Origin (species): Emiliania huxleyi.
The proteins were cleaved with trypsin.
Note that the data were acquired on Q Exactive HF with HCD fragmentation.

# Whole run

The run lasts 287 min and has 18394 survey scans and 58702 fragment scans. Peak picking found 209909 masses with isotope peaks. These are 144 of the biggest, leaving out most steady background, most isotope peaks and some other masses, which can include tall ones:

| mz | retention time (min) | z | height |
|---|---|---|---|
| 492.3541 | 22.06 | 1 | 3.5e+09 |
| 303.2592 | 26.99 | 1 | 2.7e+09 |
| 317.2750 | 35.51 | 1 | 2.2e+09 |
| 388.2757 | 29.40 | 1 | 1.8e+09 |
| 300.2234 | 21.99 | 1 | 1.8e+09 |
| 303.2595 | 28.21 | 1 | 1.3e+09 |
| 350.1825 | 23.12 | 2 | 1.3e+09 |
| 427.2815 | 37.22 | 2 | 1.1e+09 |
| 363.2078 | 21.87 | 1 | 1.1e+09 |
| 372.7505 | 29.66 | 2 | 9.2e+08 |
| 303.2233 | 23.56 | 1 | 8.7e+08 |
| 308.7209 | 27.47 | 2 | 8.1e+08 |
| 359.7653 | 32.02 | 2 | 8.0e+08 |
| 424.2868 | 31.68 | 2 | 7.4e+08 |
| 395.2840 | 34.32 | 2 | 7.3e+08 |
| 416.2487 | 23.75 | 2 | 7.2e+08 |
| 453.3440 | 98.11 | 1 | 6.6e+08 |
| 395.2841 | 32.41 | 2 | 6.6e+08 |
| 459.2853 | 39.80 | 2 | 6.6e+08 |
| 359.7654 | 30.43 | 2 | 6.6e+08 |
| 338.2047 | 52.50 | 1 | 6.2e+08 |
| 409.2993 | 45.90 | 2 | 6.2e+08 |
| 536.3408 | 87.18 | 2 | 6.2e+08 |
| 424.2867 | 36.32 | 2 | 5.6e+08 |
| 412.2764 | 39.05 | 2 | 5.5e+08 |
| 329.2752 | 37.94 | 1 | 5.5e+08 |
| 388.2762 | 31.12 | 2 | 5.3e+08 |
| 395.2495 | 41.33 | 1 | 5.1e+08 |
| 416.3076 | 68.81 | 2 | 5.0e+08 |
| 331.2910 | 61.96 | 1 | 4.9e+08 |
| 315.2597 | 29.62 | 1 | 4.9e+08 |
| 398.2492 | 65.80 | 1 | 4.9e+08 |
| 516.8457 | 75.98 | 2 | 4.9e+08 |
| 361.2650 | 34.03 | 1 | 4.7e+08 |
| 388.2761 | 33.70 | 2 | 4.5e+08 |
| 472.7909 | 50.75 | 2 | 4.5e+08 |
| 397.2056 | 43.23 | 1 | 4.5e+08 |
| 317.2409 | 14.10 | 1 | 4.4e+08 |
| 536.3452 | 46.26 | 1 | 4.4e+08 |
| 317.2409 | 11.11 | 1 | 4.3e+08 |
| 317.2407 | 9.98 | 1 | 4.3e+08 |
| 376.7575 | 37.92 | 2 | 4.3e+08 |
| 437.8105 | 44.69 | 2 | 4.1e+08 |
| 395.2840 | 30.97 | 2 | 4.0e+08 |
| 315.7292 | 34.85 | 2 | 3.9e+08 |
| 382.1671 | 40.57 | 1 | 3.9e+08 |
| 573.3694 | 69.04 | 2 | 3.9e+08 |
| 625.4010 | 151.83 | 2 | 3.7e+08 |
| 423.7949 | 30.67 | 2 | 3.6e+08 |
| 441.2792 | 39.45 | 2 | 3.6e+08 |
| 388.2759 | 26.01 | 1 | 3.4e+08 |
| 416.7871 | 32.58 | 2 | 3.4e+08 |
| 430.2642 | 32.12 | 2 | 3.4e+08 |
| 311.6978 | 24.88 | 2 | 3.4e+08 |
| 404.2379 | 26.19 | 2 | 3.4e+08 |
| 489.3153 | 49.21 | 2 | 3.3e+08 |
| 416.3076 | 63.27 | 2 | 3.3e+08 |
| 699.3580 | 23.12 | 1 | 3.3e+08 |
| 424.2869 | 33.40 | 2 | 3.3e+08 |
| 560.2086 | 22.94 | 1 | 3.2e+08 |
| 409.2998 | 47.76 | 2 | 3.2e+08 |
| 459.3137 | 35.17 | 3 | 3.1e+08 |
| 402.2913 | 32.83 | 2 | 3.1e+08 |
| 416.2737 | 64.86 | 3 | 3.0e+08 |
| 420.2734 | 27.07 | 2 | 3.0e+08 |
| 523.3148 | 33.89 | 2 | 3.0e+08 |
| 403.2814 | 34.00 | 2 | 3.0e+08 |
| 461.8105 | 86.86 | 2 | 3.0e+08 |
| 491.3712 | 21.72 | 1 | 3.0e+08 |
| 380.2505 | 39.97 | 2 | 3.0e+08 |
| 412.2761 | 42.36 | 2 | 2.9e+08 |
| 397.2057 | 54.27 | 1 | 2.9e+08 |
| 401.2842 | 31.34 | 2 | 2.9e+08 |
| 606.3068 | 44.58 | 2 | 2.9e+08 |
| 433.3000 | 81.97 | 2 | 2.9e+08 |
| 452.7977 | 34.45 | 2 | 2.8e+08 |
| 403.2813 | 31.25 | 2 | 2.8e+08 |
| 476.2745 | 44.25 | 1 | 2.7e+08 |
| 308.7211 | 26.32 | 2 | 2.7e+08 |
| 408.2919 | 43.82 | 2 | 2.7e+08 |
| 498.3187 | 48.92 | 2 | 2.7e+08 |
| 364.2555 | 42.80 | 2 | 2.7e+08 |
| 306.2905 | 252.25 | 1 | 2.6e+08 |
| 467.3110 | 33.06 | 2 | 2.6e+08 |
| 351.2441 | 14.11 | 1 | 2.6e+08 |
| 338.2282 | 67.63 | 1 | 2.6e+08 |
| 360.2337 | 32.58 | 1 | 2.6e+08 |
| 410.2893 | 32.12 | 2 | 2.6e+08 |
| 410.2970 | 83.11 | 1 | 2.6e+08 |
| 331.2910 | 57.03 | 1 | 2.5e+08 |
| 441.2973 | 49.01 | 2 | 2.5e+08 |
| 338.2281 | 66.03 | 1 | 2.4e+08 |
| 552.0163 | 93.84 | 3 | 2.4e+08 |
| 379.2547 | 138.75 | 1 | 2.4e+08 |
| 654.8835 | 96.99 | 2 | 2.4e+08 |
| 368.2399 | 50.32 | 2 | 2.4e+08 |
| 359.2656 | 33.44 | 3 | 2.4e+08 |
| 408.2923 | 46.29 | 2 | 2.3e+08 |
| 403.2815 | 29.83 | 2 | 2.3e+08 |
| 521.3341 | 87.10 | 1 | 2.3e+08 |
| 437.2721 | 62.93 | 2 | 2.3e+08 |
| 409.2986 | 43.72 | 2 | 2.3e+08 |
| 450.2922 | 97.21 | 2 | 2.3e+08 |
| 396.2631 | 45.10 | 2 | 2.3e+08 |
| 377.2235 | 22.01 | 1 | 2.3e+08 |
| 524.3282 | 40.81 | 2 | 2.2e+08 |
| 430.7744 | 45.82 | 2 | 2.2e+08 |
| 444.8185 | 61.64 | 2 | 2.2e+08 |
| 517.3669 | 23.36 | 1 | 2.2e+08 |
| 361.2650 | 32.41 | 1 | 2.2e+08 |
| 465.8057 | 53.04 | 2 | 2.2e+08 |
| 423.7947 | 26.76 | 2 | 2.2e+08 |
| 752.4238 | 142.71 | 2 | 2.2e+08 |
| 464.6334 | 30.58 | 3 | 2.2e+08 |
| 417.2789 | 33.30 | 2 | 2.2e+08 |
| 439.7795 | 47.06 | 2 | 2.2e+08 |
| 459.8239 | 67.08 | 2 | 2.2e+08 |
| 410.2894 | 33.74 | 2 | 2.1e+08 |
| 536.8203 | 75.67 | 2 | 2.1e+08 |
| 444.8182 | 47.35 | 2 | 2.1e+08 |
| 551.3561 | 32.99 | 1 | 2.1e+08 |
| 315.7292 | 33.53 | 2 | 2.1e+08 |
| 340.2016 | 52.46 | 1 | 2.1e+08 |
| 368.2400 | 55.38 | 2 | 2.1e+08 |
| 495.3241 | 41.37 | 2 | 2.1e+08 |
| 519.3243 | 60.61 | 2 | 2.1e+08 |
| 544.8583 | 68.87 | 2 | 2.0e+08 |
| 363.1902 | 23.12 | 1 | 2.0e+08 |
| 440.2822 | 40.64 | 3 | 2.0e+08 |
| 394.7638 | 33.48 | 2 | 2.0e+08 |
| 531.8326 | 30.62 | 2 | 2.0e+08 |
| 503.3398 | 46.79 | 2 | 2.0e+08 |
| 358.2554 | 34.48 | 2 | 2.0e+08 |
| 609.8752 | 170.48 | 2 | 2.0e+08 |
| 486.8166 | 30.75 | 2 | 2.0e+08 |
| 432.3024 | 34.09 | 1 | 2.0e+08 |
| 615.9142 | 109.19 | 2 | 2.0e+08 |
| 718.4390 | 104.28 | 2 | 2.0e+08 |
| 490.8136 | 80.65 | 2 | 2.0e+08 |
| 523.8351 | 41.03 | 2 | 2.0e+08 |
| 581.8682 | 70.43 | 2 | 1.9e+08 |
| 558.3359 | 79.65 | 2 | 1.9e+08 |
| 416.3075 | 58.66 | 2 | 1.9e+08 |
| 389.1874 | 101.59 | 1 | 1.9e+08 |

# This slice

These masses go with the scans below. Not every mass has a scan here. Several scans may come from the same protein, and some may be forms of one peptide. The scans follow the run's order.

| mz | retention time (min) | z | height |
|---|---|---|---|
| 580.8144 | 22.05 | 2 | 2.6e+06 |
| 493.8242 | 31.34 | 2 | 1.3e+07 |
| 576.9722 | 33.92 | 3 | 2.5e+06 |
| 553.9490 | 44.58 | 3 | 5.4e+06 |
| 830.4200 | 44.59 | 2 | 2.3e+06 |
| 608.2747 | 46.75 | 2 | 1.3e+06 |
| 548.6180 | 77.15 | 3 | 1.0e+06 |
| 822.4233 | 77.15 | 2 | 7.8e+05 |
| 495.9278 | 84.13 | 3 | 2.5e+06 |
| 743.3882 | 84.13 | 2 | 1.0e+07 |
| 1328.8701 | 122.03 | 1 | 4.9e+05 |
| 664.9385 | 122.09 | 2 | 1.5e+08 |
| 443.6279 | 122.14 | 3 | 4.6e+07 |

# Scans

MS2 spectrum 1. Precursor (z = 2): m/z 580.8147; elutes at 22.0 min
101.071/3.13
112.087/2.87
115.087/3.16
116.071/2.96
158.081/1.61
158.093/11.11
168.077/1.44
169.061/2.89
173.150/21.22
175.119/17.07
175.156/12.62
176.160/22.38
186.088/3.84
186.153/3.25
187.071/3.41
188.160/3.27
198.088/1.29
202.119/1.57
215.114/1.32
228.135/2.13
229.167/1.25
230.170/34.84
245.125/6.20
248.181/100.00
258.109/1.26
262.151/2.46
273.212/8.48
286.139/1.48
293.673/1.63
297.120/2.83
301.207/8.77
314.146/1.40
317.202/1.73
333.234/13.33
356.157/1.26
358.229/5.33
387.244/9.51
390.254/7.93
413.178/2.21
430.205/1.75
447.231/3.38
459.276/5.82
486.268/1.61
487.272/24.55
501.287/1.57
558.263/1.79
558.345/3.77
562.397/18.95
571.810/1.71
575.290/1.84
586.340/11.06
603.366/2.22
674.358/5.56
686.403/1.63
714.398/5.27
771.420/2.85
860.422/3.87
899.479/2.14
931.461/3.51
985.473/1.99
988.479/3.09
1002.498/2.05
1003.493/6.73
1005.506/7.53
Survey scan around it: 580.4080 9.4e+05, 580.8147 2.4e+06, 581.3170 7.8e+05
Possible peptides:
- (tmt)-AGEVQGQSR - 99%
Source protein: Putative EF-1 alpha/Tu like protein (EFG1, R1FPY6)
Peak annotations: 101.071: immonium Q | 112.087: immonium R-NH3 | 158.093: y1-NH3 | 175.119: y1 | 215.114: y4-H2O²⁺ | 230.170: whole tag | 245.125: y2-NH3 | 262.151: y2 | 273.212: a1 | 286.139: int GEV | 301.207: b1 | 314.146: int QGQ | 358.229: b2 | 430.205: y4-NH3 | 447.231: y4 | 459.276: a3 | 487.272: b3 | 558.263: y5-NH3 | 558.345: a4 | 571.810: precursor-H2O²⁺ | 575.290: y5 | 586.340: b4 | 674.358: y6 | 686.403: a5 | 714.398: b5 | 771.420: b6 | 860.422: y8 | 899.479: b7

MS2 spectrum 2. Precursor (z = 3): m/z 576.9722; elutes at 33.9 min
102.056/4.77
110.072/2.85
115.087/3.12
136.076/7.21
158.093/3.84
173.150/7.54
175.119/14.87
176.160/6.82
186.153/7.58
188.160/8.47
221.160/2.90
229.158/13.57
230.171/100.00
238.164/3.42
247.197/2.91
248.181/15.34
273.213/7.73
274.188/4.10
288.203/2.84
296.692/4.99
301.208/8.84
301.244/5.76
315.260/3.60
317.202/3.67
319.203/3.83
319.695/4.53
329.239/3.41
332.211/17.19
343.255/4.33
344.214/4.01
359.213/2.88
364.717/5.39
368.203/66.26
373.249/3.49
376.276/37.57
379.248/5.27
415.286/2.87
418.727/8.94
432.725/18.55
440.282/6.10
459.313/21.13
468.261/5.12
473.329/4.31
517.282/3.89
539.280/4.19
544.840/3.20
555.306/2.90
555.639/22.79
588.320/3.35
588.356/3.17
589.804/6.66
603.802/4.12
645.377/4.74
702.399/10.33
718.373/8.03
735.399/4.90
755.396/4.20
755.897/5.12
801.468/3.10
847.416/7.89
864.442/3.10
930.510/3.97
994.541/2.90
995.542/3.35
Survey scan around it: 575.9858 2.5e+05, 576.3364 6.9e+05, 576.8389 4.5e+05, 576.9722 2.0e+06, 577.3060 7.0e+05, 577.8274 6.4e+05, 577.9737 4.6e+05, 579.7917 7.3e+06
Possible peptides:
- (tmt)-ARYDEVGGEM(ox)K(tmt) - 99%
Source protein: Putative EF-1 alpha/Tu like protein (EFG1, R1FPY6)
Peak annotations: 102.056: immonium E | 136.076: immonium Y | 229.158: b2²⁺ | 230.171: whole tag | 273.213: a1 | 301.208: b1 | 368.203: b4²⁺ | 376.276: y1 | 432.725: b5²⁺ | 440.282: b2-NH3 | 459.313: y2-CH4SO | 539.280: b8²⁺ | 555.639: precursor-CH4SO³⁺ | 588.356: y3-CH4SO | 603.802: b9²⁺ | 645.377: y4-CH4SO | 702.399: y5-CH4SO | 718.373: b4-NH3 | 735.399: b4 | 801.468: y6-CH4SO | 847.416: b5-NH3 | 864.442: b5 | 930.510: y7-CH4SO

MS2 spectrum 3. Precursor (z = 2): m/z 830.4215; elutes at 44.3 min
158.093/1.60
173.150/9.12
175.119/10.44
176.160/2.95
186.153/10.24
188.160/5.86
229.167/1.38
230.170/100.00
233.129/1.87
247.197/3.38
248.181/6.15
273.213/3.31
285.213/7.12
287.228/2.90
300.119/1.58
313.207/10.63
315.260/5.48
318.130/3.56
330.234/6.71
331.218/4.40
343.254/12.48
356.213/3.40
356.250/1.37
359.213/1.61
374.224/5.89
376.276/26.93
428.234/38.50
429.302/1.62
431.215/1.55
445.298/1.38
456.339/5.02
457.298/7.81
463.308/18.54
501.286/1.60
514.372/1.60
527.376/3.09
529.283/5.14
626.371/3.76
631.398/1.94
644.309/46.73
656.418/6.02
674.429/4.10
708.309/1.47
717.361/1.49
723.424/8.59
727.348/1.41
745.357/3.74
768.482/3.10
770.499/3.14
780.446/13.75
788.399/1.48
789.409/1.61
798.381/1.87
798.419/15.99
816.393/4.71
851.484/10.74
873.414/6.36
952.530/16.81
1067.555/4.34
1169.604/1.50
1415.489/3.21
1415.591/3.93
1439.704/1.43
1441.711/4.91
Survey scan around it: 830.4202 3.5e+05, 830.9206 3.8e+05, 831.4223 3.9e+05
Possible peptides:
- (tmt)-M(ox)DTDTAGPYSK(tmt) - 99%
Source protein: Putative EF-1 alpha/Tu like protein (EFG1, R1FPY6)
Peak annotations: 230.170: whole tag | 300.119: int TDT-H2O | 318.130: int TDT | 376.276: y1 | 428.234: b2-CH4SO | 445.298: y2-H2O | 463.308: y2 | 529.283: b3-CH4SO | 626.371: y3 | 644.309: b4-CH4SO | 708.309: b4 | 723.424: y4 | 745.357: b5-CH4SO | 780.446: y5 | 798.419: precursor-CH4SO²⁺ | 816.393: b6-CH4SO | 851.484: y6 | 873.414: b7-CH4SO | 952.530: y7 | 1067.555: y8

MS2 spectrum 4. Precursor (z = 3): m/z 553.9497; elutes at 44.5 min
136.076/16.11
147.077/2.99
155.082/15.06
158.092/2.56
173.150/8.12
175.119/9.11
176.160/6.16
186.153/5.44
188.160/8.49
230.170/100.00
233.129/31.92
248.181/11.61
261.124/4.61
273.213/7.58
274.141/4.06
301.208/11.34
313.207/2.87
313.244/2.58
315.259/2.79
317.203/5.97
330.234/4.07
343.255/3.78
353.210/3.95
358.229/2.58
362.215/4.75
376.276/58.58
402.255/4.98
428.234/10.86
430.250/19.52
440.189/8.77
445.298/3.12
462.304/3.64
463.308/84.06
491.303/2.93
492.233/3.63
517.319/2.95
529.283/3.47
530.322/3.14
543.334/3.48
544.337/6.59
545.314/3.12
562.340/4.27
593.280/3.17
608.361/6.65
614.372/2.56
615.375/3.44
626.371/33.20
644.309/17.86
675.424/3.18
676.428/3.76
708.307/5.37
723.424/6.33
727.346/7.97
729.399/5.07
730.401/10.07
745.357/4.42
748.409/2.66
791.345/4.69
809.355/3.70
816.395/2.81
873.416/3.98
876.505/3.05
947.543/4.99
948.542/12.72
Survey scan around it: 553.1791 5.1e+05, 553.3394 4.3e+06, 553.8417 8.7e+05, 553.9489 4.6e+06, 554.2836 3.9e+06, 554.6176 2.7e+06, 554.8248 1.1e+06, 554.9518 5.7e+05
The same neutral mass as scan 3, at another charge and at about the same time. Shared peaks include that scan's b4, y1, y2, y3 and y4.
Possible peptides:
- (tmt)-M(ox)DTDTAGPYSK(tmt) - 99%
Source protein: Putative EF-1 alpha/Tu like protein (EFG1, R1FPY6)
Peak annotations: 136.076: immonium Y | 230.170: whole tag | 353.210: y4-H2O²⁺ | 362.215: y4²⁺ | 376.276: y1 | 428.234: b2-CH4SO | 445.298: y2-H2O | 463.308: y2 | 492.233: b2 | 529.283: b3-CH4SO | 593.280: b3 | 608.361: y3-H2O | 626.371: y3 | 644.309: b4-CH4SO | 708.307: b4 | 723.424: y4 | 745.357: b5-CH4SO | 791.345: b5-H2O | 809.355: b5 | 816.395: b6-CH4SO | 873.416: b7-CH4SO

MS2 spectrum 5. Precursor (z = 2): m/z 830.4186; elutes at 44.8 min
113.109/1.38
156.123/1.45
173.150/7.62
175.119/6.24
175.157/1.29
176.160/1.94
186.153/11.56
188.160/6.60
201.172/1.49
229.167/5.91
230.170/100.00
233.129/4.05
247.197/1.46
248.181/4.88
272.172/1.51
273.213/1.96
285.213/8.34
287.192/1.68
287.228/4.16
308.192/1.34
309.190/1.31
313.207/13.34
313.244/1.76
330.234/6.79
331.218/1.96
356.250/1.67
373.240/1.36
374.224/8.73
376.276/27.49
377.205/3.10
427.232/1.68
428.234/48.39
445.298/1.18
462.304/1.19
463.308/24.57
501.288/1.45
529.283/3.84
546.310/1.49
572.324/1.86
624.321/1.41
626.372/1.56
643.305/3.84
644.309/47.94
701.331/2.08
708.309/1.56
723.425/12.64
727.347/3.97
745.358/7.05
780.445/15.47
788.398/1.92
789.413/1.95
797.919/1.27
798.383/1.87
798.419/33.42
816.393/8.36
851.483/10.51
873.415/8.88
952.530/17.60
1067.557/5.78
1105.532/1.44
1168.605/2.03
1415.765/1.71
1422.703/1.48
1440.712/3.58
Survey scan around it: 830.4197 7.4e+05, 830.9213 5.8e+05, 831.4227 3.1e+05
The same neutral mass as scan 4, in a different charge state and at about the same time. The peaks in common include scan 4's b4, y1, y2, y3 and y4.
Possible peptides:
- (tmt)-M(ox)DTDTAGPYSK(tmt) - 99%
Source protein: Putative EF-1 alpha/Tu like protein (EFG1, R1FPY6)
Peak annotations: 230.170: whole tag | 376.276: y1 | 377.205: b1 | 428.234: b2-CH4SO | 445.298: y2-H2O | 463.308: y2 | 529.283: b3-CH4SO | 626.372: y3 | 644.309: b4-CH4SO | 708.309: b4 | 723.425: y4 | 745.358: b5-CH4SO | 780.445: y5 | 798.419: precursor-CH4SO²⁺ | 816.393: b6-CH4SO | 851.483: y6 | 873.415: b7-CH4SO | 952.530: y7 | 1067.557: y8 | 1168.605: y9

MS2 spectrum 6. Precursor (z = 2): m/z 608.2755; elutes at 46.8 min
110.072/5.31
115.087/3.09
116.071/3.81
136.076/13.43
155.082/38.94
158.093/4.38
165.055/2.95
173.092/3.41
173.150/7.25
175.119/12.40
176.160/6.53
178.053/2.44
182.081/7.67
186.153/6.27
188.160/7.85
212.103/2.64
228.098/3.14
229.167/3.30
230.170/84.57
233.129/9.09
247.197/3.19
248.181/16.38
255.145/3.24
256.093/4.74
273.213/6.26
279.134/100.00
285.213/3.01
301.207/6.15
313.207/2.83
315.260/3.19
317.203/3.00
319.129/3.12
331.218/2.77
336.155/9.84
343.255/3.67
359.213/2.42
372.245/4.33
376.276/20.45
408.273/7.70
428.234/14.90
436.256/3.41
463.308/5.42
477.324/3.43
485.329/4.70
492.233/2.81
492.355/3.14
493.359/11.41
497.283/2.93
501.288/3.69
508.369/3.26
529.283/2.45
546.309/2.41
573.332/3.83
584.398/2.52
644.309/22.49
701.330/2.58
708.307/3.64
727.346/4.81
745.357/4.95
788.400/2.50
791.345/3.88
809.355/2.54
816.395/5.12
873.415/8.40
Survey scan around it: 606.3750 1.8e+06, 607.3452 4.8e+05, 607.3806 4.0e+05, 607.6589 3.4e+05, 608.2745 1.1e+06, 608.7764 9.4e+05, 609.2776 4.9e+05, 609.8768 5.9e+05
Relative to scan 5, this peptide measures about 444.29 Da lighter. Recurring here: that scan's b4. Moved by the same mass: scan 5's y3 to 182.081 (y1 here), y4 to 279.134 (y2 here), y5 to 336.155 (y3 here).
Possible peptides:
- (tmt)-M(ox)DTDTAGPY - 99%
Source protein: Putative EF-1 alpha/Tu like protein (EFG1, R1FPY6)
Peak annotations: 136.076: immonium Y | 182.081: y1 | 230.170: whole tag | 279.134: y2 | 336.155: y3 | 428.234: b2-CH4SO | 492.233: b2 | 529.283: b3-CH4SO | 644.309: b4-CH4SO | 708.307: b4 | 745.357: b5-CH4SO | 791.345: b5-H2O | 809.355: b5 | 816.395: b6-CH4SO | 873.415: b7-CH4SO

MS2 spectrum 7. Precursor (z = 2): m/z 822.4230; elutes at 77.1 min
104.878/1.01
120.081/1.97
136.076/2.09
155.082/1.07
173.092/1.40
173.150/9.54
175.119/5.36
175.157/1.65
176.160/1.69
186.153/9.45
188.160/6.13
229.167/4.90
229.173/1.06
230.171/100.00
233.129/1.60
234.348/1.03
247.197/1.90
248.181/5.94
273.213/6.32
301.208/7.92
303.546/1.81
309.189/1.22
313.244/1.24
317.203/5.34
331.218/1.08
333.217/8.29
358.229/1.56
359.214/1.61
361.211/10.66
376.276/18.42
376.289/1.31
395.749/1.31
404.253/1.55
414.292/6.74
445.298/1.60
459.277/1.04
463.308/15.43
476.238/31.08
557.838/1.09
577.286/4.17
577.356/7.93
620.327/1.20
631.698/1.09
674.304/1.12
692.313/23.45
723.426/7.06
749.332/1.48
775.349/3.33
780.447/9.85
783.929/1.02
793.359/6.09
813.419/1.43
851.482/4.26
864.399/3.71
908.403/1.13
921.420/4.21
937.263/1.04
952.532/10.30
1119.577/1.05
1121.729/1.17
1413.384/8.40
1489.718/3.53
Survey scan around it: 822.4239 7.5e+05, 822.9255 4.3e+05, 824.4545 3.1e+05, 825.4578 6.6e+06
Compared with scan 5, this peptide measures about 15.99 Da lighter. Shared peaks include scan 5's y1, y2, y4, y5, y6 and y7. Moved by the same mass: that scan's b1 to 361.211, b4 to 692.313.
Possible peptides:
- (tmt)-MDTDTAGPYSK(tmt) - 99%
Source protein: Putative EF-1 alpha/Tu like protein (EFG1, R1FPY6)
Peak annotations: 136.076: immonium Y | 155.082: int GP | 173.092: int TA | 230.171: whole tag | 333.217: a1 | 361.211: b1 | 376.276: y1 | 445.298: y2-H2O | 463.308: y2 | 476.238: b2 | 577.286: b3 | 674.304: b4-H2O | 692.313: b4 | 723.426: y4 | 775.349: b5-H2O | 780.447: y5 | 793.359: b5 | 813.419: precursor-H2O²⁺ | 851.482: y6 | 864.399: b6 | 921.420: b7 | 952.532: y7

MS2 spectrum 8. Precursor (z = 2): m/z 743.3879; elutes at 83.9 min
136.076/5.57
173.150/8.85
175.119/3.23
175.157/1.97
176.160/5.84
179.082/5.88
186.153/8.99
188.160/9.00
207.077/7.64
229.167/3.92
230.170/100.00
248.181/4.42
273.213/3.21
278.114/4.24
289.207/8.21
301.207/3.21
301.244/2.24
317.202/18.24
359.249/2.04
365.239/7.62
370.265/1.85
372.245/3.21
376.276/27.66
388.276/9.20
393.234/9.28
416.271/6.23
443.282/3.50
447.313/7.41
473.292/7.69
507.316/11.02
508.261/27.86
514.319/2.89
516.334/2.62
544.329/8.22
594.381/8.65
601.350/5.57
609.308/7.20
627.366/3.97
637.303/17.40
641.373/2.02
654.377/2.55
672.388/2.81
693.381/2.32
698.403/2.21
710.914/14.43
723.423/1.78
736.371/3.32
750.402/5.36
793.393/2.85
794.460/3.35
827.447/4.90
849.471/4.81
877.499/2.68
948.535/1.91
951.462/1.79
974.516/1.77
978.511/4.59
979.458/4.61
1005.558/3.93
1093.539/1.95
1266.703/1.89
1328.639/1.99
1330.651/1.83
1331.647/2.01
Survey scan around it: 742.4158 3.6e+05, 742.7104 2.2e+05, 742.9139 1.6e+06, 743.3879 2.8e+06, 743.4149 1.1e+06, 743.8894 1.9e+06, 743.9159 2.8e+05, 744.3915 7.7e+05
Possible peptides:
- (tmt)-YDEVGGEMK(tmt) - 99%
Source protein: Putative EF-1 alpha/Tu like protein (EFG1, R1FPY6)
Peak annotations: 136.076: immonium Y | 230.170: whole tag | 359.249: y1-NH3 | 365.239: a1 | 376.276: y1 | 393.234: b1 | 507.316: y2 | 508.261: b2 | 609.308: a3 | 637.303: b3 | 693.381: y4 | 736.371: b4 | 750.402: y5 | 793.393: b5 | 849.471: y6 | 951.462: a7 | 978.511: y7 | 979.458: b7 | 1093.539: y8

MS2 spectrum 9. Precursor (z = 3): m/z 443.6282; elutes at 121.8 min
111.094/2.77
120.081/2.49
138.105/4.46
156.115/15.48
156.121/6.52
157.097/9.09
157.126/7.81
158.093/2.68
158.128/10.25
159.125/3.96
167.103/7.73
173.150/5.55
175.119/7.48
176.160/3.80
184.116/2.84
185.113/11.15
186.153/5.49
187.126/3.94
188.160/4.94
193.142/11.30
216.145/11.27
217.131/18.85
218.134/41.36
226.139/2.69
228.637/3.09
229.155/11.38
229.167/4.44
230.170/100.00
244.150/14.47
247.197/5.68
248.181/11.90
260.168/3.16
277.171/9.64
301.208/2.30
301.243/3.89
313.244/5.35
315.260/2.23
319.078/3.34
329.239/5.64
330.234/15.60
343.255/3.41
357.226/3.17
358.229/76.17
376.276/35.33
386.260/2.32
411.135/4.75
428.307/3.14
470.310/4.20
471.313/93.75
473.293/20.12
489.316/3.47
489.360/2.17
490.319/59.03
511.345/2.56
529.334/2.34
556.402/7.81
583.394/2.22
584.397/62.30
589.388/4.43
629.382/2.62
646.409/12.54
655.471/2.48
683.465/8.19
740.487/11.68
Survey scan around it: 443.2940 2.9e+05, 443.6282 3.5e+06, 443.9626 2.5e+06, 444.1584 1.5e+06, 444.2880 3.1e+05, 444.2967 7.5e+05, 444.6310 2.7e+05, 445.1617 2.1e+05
Possible peptides:
- (tmt)-QLLVGVNK(tmt) - 99%
Source protein: Putative EF-1 alpha/Tu like protein (EFG1, R1FPY6)
Peak annotations: 157.097: int VG | 230.170: whole tag | 330.234: a1 | 358.229: b1 | 376.276: y1 | 471.313: b2 | 473.293: y2-NH3 | 490.319: y2 | 556.402: a3 | 584.397: b3 | 589.388: y3 | 629.382: y4-NH3 | 646.409: y4 | 655.471: a4 | 683.465: b4 | 740.487: b5

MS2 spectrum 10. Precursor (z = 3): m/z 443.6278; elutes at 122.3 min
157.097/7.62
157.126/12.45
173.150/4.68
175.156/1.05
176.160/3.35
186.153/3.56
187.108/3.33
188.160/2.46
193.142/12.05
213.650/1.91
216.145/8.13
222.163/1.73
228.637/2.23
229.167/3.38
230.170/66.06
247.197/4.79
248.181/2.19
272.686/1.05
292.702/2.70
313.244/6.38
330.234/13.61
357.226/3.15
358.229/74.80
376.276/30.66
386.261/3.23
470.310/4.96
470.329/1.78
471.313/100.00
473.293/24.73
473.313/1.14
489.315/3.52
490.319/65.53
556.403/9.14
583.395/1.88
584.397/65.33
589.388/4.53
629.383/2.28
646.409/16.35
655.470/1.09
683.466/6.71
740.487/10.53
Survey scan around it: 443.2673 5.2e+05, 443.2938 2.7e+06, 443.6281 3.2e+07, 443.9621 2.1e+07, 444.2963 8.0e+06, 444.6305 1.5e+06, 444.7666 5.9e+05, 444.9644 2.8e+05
The same precursor as scan 9. The peaks in common include scan 9's b2, b3, b4, b5, y1, y2, y3 and y4.
Possible peptides:
- (tmt)-QLLVGVNK(tmt) - 99%
Source protein: Putative EF-1 alpha/Tu like protein (EFG1, R1FPY6)
Peak annotations: 157.097: int VG | 230.170: whole tag | 330.234: a1 | 358.229: b1 | 376.276: y1 | 471.313: b2 | 473.293: y2-NH3 | 490.319: y2 | 556.403: a3 | 584.397: b3 | 589.388: y3 | 629.383: y4-NH3 | 646.409: y4 | 655.470: a4 | 683.466: b4 | 740.487: b5

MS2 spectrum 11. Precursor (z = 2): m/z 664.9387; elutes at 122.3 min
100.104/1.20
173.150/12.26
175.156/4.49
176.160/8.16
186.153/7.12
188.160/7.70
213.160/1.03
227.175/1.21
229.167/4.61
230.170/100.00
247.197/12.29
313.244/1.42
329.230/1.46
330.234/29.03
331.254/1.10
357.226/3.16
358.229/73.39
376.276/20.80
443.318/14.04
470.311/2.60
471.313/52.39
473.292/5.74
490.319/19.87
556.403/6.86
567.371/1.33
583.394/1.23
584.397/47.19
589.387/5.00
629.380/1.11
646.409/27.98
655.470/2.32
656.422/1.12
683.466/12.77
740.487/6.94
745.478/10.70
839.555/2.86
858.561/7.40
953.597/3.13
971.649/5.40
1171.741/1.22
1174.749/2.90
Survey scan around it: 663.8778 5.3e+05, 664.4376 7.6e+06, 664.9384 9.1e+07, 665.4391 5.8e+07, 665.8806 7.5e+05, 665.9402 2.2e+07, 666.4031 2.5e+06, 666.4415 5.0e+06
Same neutral mass as scan 9, in a different charge state. Recurring here: that scan's b2, b3, b4, b5, y1, y2, y3 and y4.
Possible peptides:
- (tmt)-QLLVGVNK(tmt) - 99%
Source protein: Putative EF-1 alpha/Tu like protein (EFG1, R1FPY6)
Peak annotations: 213.160: int LV | 227.175: int LL | 230.170: whole tag | 330.234: a1 | 358.229: b1 | 376.276: y1 | 443.318: a2 | 471.313: b2 | 473.292: y2-NH3 | 490.319: y2 | 556.403: a3 | 567.371: b3-NH3 | 584.397: b3 | 589.387: y3 | 629.380: y4-NH3 | 646.409: y4 | 655.470: a4 | 656.422: precursor-NH3²⁺ | 683.466: b4 | 740.487: b5 | 745.478: y5 | 839.555: b6 | 858.561: y6 | 953.597: b7 | 971.649: y7

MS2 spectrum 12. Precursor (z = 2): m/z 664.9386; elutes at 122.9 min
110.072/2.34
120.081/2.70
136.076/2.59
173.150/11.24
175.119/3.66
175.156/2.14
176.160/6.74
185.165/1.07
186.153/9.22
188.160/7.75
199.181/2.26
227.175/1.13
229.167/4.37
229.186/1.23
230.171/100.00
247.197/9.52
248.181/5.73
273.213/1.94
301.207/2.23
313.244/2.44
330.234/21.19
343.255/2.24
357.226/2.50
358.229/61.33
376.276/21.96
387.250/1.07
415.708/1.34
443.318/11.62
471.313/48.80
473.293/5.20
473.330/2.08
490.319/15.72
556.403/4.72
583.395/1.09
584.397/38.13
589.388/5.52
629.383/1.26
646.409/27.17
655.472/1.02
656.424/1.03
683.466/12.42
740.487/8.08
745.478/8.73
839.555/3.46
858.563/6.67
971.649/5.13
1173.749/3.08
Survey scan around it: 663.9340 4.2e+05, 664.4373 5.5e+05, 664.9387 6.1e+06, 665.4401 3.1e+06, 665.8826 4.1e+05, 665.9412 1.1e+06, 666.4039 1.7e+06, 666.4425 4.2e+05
The same neutral mass as scan 9, at another charge. The peaks in common include scan 9's b2, b3, b4, b5, y1, y2, y3 and y4.
Possible peptides:
- (tmt)-QLLVGVNK(tmt) - 99%
Source protein: Putative EF-1 alpha/Tu like protein (EFG1, R1FPY6)
Peak annotations: 199.181: int LL-CO | 227.175: int LL | 230.171: whole tag | 330.234: a1 | 358.229: b1 | 376.276: y1 | 443.318: a2 | 471.313: b2 | 473.293: y2-NH3 | 490.319: y2 | 556.403: a3 | 584.397: b3 | 589.388: y3 | 629.383: y4-NH3 | 646.409: y4 | 655.472: a4 | 656.424: precursor-NH3²⁺ | 683.466: b4 | 740.487: b5 | 745.478: y5 | 839.555: b6 | 858.563: y6 | 971.649: y7

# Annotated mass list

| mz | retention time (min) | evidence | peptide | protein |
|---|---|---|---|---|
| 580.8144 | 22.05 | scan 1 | (tmt)-AGEVQGQSR | EFG1 |
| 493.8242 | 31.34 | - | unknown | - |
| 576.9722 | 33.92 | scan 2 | (tmt)-ARYDEVGGEM(ox)K(tmt) | EFG1 |
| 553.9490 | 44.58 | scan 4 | (tmt)-M(ox)DTDTAGPYSK(tmt) | EFG1 |
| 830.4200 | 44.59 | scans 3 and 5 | (tmt)-M(ox)DTDTAGPYSK(tmt) | EFG1 |
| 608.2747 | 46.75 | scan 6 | (tmt)-M(ox)DTDTAGPY | EFG1 |
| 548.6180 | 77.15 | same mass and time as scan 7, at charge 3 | (tmt)-MDTDTAGPYSK(tmt) | EFG1 |
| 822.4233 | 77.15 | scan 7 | (tmt)-MDTDTAGPYSK(tmt) | EFG1 |
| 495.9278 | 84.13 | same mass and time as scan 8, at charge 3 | (tmt)-YDEVGGEMK(tmt) | EFG1 |
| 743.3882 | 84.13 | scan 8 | (tmt)-YDEVGGEMK(tmt) | EFG1 |
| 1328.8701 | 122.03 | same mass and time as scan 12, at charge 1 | (tmt)-QLLVGVNK(tmt) | EFG1 |
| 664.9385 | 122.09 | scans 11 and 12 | (tmt)-QLLVGVNK(tmt) | EFG1 |
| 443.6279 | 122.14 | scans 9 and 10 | (tmt)-QLLVGVNK(tmt) | EFG1 |

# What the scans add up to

- Scans 1, 2, 3, 4, 5, 6, 7, 8, 9, 10, 11 and 12: 6 peptides of Putative EF-1 alpha/Tu like protein (EFG1, R1FPY6). These scans cover residues 132-140 and 153-182 of its 477 residues.